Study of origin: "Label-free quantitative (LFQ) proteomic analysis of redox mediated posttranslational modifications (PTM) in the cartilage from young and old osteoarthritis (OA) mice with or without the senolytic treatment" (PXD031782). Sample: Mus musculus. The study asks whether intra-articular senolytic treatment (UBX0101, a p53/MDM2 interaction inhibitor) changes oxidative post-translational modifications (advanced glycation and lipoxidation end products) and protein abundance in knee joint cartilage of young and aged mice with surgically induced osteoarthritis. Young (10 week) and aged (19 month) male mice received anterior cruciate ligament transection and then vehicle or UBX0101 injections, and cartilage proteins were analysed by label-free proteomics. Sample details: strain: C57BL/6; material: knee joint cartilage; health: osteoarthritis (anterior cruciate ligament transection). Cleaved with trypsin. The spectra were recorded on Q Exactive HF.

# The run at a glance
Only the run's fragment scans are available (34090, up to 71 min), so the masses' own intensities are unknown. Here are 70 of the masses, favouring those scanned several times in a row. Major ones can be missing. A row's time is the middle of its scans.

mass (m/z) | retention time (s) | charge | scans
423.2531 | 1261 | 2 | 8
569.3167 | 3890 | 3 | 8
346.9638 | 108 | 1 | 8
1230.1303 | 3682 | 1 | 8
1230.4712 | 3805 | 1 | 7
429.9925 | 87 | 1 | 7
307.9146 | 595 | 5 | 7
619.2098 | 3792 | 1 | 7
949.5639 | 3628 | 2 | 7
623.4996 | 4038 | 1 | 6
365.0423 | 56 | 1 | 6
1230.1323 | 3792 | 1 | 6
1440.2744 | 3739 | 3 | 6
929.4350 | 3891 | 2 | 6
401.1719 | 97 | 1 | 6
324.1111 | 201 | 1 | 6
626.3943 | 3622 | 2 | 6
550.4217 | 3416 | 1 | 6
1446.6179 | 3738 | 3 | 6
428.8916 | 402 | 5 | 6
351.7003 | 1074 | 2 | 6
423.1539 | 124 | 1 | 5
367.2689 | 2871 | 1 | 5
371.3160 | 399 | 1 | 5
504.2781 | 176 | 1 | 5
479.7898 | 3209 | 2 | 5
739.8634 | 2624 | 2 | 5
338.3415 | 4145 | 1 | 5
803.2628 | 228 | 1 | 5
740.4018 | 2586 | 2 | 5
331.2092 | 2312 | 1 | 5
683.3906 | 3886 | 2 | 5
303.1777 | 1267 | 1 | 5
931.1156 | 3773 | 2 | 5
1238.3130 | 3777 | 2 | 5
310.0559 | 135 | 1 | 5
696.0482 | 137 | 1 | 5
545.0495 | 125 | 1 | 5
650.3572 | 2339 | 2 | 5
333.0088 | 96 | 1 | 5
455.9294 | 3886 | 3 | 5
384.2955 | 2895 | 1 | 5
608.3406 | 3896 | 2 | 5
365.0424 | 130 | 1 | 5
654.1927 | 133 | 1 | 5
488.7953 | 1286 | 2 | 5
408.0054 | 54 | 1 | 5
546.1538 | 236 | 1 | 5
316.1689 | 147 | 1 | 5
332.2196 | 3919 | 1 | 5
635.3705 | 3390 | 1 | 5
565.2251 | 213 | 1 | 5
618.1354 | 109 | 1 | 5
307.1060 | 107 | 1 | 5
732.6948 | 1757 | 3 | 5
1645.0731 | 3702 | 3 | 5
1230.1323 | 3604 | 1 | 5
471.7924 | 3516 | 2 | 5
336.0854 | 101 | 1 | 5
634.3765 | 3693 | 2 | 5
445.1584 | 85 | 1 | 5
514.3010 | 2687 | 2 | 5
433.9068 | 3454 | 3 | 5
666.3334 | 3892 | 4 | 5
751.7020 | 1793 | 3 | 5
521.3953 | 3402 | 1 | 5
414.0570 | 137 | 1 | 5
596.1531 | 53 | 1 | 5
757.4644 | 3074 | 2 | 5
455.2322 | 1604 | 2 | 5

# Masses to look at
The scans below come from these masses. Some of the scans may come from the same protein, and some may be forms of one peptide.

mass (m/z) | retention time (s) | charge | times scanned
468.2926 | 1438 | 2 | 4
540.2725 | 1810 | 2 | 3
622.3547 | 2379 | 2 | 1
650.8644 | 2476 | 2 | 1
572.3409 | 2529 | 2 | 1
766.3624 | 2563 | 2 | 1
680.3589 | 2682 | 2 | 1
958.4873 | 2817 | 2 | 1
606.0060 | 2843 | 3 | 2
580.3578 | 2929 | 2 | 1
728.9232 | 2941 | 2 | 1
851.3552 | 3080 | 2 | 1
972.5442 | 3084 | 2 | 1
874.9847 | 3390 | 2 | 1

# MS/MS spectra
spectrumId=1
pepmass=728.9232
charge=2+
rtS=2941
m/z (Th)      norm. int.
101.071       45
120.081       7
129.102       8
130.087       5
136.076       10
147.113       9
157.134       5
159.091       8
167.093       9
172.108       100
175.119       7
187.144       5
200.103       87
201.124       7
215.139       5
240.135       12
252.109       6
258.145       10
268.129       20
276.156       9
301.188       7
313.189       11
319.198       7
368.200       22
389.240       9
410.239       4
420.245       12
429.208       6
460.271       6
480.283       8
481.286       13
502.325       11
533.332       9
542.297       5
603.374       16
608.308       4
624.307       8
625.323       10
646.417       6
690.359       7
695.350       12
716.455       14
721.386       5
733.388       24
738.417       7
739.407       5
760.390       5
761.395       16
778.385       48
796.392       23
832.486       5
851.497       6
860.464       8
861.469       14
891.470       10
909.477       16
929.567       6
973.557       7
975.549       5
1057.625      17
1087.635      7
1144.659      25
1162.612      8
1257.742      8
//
Annotated peaks:
ion	m/z
a1	101.071
y1-H2O	129.102
y1-NH3	130.087
y1	147.113
a2	172.108
internal-LT-CO	187.144
b2	200.103
internal-LS	201.124
internal-LT	215.139
y2-H2O	258.145
y2	276.156
b3	313.189
y3	389.240
y4	502.325
y5	603.374
b7-H2O	624.307
y6	716.455
y8	929.567
y10	1057.625
y11	1144.659
y12	1257.742
Leading candidate: [+57.0215]-AALSGANVLTLIEK - 0.70; or none of these - 0.30
Protein: Prolow-density lipoprotein receptor-related protein 1 (Lrp1, Q91ZX7), if the peptide is right

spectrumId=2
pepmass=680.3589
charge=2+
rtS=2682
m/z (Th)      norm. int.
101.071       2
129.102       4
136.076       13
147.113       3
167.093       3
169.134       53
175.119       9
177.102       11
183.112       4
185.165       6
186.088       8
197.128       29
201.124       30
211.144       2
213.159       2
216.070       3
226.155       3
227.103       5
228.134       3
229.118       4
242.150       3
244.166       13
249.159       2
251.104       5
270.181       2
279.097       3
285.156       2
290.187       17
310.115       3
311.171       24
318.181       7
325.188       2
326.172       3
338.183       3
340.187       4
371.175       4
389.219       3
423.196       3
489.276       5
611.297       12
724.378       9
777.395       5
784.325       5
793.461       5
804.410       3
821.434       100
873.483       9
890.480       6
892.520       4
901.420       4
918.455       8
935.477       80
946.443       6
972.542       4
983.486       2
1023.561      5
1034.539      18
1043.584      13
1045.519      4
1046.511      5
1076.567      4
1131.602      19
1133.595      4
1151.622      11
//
Annotated peaks:
ion	m/z
imm Y	136.076
internal-PV-CO	169.134
y1	175.119
internal-PV	197.128
a2	201.124
internal-IP	211.144
b2	229.118
internal-PVN	311.171
internal-NPL	325.188
b3	326.172
y2	338.183
internal-PLC[+57.0215]	371.175
y4	611.297
y5	724.378
y6-NH3	804.410
y6	821.434
y7-NH3	918.455
y7	935.477
y8	1034.539
y9	1131.602
Leading candidate: DIPVNPLC[+57.0215]IYR - 0.99
Protein: Antithrombin-III (Serpinc1, P32261)

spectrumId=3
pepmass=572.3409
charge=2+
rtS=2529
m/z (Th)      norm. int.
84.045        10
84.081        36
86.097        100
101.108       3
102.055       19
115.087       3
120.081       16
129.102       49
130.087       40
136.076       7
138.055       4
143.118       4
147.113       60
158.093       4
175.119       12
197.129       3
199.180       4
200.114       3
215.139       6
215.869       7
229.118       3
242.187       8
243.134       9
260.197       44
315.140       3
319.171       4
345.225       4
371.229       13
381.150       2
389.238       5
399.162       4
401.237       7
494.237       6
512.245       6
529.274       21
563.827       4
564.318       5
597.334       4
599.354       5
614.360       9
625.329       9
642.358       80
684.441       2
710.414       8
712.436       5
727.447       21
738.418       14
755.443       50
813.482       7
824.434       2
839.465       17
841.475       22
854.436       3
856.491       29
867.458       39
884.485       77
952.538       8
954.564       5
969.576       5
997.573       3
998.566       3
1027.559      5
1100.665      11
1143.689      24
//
Annotated peaks:
ion	m/z
imm E-H2O	84.045
imm K-NH3	84.081
imm L/I	86.097
imm K	101.108
imm E	102.055
y1-H2O	129.102
y1-NH3	130.087
y1	147.113
internal-LE-CO	215.139
y2-H2O	242.187
internal-LE	243.134
y2	260.197
y3-H2O	371.229
y3	389.238
b4-NH3	512.245
b4	529.274
p-NH3 2+	563.827
a5	614.360
b5-NH3	625.329
b5	642.358
a6	727.447
b6-NH3	738.418
b6	755.443
a7	856.491
b7-NH3	867.458
b7	884.485
a8	969.576
b8	997.573
Leading candidate: [+43.0058]-SRLELLELK - 0.80; or none of these - 0.20
Protein: SH3 domain-containing protein 21 (Sh3d21, Q7TSG5), if the peptide is right

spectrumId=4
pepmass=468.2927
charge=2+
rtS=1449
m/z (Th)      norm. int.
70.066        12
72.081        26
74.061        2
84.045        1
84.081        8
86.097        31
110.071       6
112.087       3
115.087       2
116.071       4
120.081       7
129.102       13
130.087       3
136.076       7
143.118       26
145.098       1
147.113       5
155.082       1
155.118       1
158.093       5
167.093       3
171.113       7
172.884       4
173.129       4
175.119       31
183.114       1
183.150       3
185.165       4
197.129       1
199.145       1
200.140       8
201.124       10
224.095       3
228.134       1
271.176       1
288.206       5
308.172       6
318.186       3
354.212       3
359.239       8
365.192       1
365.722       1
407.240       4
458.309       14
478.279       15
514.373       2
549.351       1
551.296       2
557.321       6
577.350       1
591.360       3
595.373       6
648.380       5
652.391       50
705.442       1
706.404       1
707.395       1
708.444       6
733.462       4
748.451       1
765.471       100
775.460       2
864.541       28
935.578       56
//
Annotated peaks:
ion	m/z
imm V	72.081
imm L/I	86.097
imm H	110.071
imm R-NH3	112.087
a2	143.118
y1-NH3	158.093
b2	171.113
y1	175.119
y2-NH3	271.176
y2	288.206
internal-LH[+57.0215]	308.172
y5-NH3 2+	318.186
y3	359.239
internal-H[+57.0215]VA	365.192
internal-VLH[+57.0215]	407.240
y4	458.309
b4	478.279
a5	549.351
b5	577.350
b6	648.380
y5	652.391
y6-NH3	748.451
y6	765.471
y7	864.541
p	935.578
Leading candidate: AVLH[+57.0215]VALR - 0.75; or none of these - 0.25
Protein: Glucose-6-phosphate isomerase (Gpi, P06745), if the peptide is right

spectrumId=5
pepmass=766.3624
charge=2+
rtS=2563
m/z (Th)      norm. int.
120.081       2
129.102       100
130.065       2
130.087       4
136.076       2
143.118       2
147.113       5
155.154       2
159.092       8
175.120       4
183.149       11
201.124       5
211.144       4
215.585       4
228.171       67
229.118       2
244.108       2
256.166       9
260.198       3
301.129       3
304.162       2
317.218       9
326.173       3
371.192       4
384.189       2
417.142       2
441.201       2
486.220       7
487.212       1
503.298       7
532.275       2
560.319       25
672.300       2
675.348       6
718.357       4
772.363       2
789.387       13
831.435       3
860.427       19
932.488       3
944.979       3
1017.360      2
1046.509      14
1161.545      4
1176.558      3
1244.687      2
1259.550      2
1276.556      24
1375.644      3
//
Annotated peaks:
ion	m/z
a1	129.102
y1-NH3	130.087
y1	147.113
imm W	159.092
a2	228.171
internal-GW	244.108
b2	256.166
y2	260.198
internal-GWG	301.129
y3	317.218
b3	371.192
internal-DDW	417.142
b4	486.220
y4	503.298
y5	560.319
b5	672.300
y6	675.348
y7-NH3	772.363
y7	789.387
y8	860.427
y9	1046.509
y10	1161.545
y11-NH3	1259.550
y11	1276.556
y12	1375.644
Leading candidate: [+57.0215]-VVDDWANDGWGLK - 0.85; or none of these - 0.15
Protein: Calnexin (Canx, P35564)

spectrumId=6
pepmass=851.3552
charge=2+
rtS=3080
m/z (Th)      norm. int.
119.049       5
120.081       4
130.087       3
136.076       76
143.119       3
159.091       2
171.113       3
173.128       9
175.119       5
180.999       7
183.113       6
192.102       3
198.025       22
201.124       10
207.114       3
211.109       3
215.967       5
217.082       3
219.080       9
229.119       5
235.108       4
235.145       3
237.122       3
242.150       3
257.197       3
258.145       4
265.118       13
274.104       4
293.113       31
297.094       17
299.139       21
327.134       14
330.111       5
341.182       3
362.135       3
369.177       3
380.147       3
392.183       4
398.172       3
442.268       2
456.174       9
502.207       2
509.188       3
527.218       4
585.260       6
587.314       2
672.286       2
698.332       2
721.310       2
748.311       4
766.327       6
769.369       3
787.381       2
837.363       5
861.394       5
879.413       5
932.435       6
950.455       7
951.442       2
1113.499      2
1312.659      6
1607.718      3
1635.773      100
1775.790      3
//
Annotated peaks: no ion series assigned
Leading candidate: no reliable match

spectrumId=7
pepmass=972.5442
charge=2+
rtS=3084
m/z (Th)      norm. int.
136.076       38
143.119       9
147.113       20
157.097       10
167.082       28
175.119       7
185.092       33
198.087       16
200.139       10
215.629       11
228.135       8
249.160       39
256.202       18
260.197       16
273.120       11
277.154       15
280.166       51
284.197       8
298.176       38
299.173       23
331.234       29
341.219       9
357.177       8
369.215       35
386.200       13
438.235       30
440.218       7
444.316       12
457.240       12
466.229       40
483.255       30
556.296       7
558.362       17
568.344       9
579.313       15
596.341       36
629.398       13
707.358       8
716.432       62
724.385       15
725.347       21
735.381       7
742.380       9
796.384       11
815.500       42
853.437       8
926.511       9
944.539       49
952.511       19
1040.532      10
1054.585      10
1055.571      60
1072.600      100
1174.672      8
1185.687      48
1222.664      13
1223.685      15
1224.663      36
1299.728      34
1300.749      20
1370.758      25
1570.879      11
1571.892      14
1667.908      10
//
Annotated peaks:
ion	m/z
imm Y	136.076
y1	147.113
internal-PS-CO	157.097
internal-PS-H2O	167.082
internal-PS	185.092
internal-NI-CO	200.139
internal-NI	228.135
a2	249.160
y2	260.197
internal-SAN	273.120
b2	277.154
internal-PSL-H2O	280.166
internal-PSL	298.176
internal-LAN	299.173
y3	331.234
internal-QEV	357.177
internal-PSLA	369.215
y4	444.316
internal-PSLAN	483.255
y5	558.362
internal-PSLANI	596.341
y6	629.398
y7	716.432
b7-NH3	742.380
y8	815.500
y9	944.539
y10-H2O	1054.585
y10-NH3	1055.571
y10	1072.600
y11	1185.687
y12	1299.728
y13	1370.758
y15	1570.879
y15 iso1	1571.892
Leading candidate: LYPSLANIQEVSANIAIK - 0.99
Protein: NAD-dependent malic enzyme, mitochondrial (Me2, Q99KE1)

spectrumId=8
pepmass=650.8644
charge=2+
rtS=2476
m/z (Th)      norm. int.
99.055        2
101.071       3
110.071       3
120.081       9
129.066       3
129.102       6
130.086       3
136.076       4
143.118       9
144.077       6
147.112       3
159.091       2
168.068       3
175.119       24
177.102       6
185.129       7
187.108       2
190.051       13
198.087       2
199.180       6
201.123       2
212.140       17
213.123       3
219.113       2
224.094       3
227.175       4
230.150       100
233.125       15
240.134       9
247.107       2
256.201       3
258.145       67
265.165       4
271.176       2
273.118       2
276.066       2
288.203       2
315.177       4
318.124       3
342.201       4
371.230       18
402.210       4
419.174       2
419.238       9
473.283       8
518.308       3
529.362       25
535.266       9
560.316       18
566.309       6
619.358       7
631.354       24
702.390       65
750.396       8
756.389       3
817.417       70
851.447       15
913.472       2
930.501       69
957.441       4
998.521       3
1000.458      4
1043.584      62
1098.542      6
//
Annotated peaks:
ion	m/z
imm Q	101.071
y1	175.119
internal-LL-CO	199.180
internal-LL	227.175
a2	230.150
b2-H2O	240.134
b2	258.145
y2-NH3	271.176
internal-SGQ	273.118
y2	288.203
internal-LLD	342.201
b3	371.230
y4	473.283
y5	560.316
y6	631.354
y7	702.390
y8	817.417
y9-NH3	913.472
y9	930.501
y10	1043.584
Leading candidate: [+57.0215]-SLLLDAASGQLR - 0.70; or none of these - 0.30
Protein: Putative phospholipase B-like 2 (Plbd2, Q3TCN2), if the peptide is right

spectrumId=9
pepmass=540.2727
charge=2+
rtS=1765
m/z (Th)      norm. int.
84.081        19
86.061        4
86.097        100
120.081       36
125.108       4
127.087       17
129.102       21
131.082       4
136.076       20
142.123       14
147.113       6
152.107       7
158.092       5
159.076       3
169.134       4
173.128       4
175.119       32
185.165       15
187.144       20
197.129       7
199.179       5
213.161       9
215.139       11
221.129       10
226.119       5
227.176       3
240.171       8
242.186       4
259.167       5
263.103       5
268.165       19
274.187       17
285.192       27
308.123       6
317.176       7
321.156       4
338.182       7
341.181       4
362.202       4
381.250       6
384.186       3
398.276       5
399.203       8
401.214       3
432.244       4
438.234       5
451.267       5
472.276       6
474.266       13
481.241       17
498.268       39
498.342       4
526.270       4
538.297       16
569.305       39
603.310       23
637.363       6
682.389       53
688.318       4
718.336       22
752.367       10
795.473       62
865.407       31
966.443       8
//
Annotated peaks:
ion	m/z
imm L/I	86.097
imm F	120.081
y1-NH3	158.092
y1	175.119
a2	187.144
b2-H2O	197.129
b2	215.139
y2	274.187
b3	362.202
y4	474.266
y5	603.310
y6	718.336
y7	865.407
y8	966.443
Leading candidate: LTFDEAEVR - 0.99
Protein: Vinculin (Vcl, Q64727)

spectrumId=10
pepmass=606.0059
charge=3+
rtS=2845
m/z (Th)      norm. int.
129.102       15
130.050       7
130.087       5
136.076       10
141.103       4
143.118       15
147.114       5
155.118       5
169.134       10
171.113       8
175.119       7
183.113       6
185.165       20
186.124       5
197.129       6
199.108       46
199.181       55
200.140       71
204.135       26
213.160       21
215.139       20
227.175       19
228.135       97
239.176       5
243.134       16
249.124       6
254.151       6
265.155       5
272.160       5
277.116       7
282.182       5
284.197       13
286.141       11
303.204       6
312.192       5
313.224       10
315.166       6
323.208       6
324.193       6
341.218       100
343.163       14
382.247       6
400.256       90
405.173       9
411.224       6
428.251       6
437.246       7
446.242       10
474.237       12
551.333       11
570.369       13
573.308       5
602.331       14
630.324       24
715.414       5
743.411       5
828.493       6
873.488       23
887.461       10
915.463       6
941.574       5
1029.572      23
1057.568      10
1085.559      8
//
Annotated peaks:
ion	m/z
y1-H2O	129.102
y1-NH3	130.087
imm Y	136.076
a1	143.118
y1	147.114
b1	171.113
y2-H2O	186.124
y2	204.135
internal-GLG	228.135
internal-PVG	254.151
b2	284.197
internal-LGD	286.141
y3	303.204
a3	313.224
b3-H2O	323.208
b3	341.218
internal-GLGD	343.163
y4-H2O	382.247
y4	400.256
y6	570.369
Leading candidate: [+57.0215]-ILGLGDLGVYGMGIPVGK - 0.40; or none of these - 0.60
Protein: NAD-dependent malic enzyme, mitochondrial (Me2, Q99KE1), if the peptide is right

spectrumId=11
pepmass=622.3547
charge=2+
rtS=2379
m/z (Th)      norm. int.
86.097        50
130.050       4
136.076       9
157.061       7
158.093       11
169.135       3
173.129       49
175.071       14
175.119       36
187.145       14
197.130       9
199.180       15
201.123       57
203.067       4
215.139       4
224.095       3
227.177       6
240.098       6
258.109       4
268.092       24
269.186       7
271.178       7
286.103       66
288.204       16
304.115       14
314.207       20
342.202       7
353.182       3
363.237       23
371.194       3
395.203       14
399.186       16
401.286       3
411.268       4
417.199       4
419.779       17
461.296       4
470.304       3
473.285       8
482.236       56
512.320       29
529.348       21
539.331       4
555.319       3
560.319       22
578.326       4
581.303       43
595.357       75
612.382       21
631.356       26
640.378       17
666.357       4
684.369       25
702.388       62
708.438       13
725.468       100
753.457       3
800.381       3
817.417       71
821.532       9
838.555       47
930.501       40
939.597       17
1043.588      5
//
Annotated peaks:
ion	m/z
imm L/I	86.097
y1-NH3	158.093
a2	173.129
y1	175.119
b2	201.123
internal-DAA	258.109
y2-NH3	271.178
y2	288.204
b3	314.207
internal-LLD	342.202
internal-LDAA	371.194
y4	473.285
y5	560.319
y6	631.356
y7	702.388
y8-NH3	800.381
y8	817.417
y9	930.501
y10	1043.588
Leading candidate: SLLLDAASGQLR - 0.99
Protein: Putative phospholipase B-like 2 (Plbd2, Q3TCN2)

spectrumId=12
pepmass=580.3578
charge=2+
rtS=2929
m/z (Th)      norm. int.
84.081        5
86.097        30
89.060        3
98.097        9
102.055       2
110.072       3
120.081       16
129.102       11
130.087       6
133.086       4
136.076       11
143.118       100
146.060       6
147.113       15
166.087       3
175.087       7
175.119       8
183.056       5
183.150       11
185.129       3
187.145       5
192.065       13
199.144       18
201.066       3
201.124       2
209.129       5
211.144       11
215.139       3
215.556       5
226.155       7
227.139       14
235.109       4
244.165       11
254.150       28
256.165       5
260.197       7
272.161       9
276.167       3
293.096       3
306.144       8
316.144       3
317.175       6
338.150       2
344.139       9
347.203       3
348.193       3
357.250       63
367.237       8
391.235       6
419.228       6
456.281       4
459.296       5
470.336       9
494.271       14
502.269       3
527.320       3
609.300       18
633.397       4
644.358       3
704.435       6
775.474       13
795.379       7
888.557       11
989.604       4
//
Annotated peaks:
ion	m/z
imm K-NH3	84.081
imm L/I	86.097
y1-H2O	129.102
y1-NH3	130.087
imm Y	136.076
a1	143.118
y1	147.113
internal-LP-CO	183.150
internal-LA	185.129
internal-TL-CO	187.145
internal-LP	211.144
internal-TL	215.139
internal-AY	235.109
a2	244.165
b2-H2O	254.150
internal-LAA	256.165
y2	260.197
b2	272.161
internal-AAY	306.144
internal-AYL	348.193
y3	357.250
b3-H2O	367.237
internal-LAAY	419.228
b4	456.281
y4	470.336
b5	527.320
y5	633.397
y6	704.435
y7	775.474
y8	888.557
y9	989.604
Leading candidate: [+57.0215]-ITLAAYLPLK - 0.90
Protein: Nuclear pore membrane glycoprotein 210 (Nup210, Q9QY81)

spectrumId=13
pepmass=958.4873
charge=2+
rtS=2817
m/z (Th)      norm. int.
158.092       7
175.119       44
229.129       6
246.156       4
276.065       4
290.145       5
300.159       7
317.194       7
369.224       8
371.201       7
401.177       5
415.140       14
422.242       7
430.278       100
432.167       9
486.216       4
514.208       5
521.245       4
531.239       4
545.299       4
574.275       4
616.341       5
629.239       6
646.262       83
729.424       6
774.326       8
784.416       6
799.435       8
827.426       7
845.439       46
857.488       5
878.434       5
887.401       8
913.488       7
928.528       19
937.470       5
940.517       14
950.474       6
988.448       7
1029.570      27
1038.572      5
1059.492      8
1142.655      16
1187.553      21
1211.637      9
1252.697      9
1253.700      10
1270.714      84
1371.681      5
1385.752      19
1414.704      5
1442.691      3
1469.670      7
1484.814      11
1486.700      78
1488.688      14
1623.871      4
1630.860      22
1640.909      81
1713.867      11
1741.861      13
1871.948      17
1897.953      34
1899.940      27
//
Annotated peaks:
ion	m/z
y1-NH3	158.092
y1	175.119
y2-NH3	229.129
y2	246.156
b2	276.065
y3	317.194
b3-NH3	415.140
y4	430.278
b3	432.167
b8-NH3 2+	486.216
b4-NH3	514.208
b9-H2O 2+	521.245
b4	531.239
y5	545.299
y6	616.341
b5-NH3	629.239
b5	646.262
y7	729.424
b6	774.326
y8	857.488
b7	887.401
y9	928.528
b8	988.448
y10	1029.570
b9	1059.492
y11	1142.655
b10	1187.553
y12-H2O	1252.697
y12-NH3	1253.700
y12	1270.714
b12	1371.681
y13	1385.752
b13-NH3	1469.670
y14	1484.814
b13	1486.700
y15-NH3	1623.871
y15	1640.909
a16	1713.867
b16	1741.861
Leading candidate: C[+57.0215]DRVDQLTAQLADLAAR - 0.99
Protein: Vinculin (Vcl, Q64727)

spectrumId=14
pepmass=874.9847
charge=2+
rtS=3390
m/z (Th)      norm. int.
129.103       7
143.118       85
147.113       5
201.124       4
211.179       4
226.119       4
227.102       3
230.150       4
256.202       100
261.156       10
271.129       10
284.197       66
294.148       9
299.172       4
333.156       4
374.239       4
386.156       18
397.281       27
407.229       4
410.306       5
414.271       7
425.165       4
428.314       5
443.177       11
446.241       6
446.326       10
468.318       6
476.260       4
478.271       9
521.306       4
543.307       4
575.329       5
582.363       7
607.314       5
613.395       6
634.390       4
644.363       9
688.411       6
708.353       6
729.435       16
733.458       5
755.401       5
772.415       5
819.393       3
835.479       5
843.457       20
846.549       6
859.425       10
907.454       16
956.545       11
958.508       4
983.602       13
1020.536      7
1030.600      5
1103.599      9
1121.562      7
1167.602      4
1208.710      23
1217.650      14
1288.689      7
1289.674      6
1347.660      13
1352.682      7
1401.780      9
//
Annotated peaks:
ion	m/z
y1-H2O	129.103
a1	143.118
y1	147.113
y2-CH4SO	230.150
a2	256.202
b2	284.197
y2	294.148
internal-LAN	299.172
internal-ANF	333.156
b3	397.281
y3	407.229
y4-CH4SO	414.271
internal-LANF	446.241
b4	468.318
y4	478.271
b5	582.363
y5	607.314
y6-CH4SO	644.363
y6	708.353
b6	729.435
y7-CH4SO	772.415
y7-NH3	819.393
y8-CH4SO	843.457
y8	907.454
y9-CH4SO	956.545
y9	1020.536
y10	1167.602
y11-CH4SO	1217.650
y12-CH4SO	1288.689
y12	1352.682
y13-CH4SO	1401.780
Leading candidate: [+57.0215]-ILLANFLAQTEALM[+15.9949]K - 0.75; or none of these - 0.25
Protein: Glucose-6-phosphate isomerase (Gpi, P06745), if the peptide is right

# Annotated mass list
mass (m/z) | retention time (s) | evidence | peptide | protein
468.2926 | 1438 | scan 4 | AVLH[+57.0215]VALR (uncertain) | Gpi, if the peptide is right
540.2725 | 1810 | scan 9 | LTFDEAEVR | Vcl
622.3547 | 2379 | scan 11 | SLLLDAASGQLR | Plbd2
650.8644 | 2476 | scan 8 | [+57.0215]-SLLLDAASGQLR (uncertain) | Plbd2, if the peptide is right
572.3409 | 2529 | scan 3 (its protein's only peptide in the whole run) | [+43.0058]-SRLELLELK (uncertain) | Sh3d21, if the peptide is right (rests on one peptide)
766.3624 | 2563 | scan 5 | [+57.0215]-VVDDWANDGWGLK | Canx
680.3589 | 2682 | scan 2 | DIPVNPLC[+57.0215]IYR | Serpinc1
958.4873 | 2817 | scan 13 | C[+57.0215]DRVDQLTAQLADLAAR | Vcl
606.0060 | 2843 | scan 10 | [+57.0215]-ILGLGDLGVYGMGIPVGK (only a guess) | Me2, if the peptide is right
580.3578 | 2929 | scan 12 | [+57.0215]-ITLAAYLPLK | Nup210
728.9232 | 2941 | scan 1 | [+57.0215]-AALSGANVLTLIEK (uncertain) | Lrp1, if the peptide is right
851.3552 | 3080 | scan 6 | unknown | -
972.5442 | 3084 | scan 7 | LYPSLANIQEVSANIAIK | Me2
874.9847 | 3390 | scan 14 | [+57.0215]-ILLANFLAQTEALM[+15.9949]K (uncertain) | Gpi, if the peptide is right

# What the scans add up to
- Scans 9 and 13: 2 peptides of Vinculin (Vcl, Q64727). These scans cover residues 124-132 and 545-561 of its 1066 residues.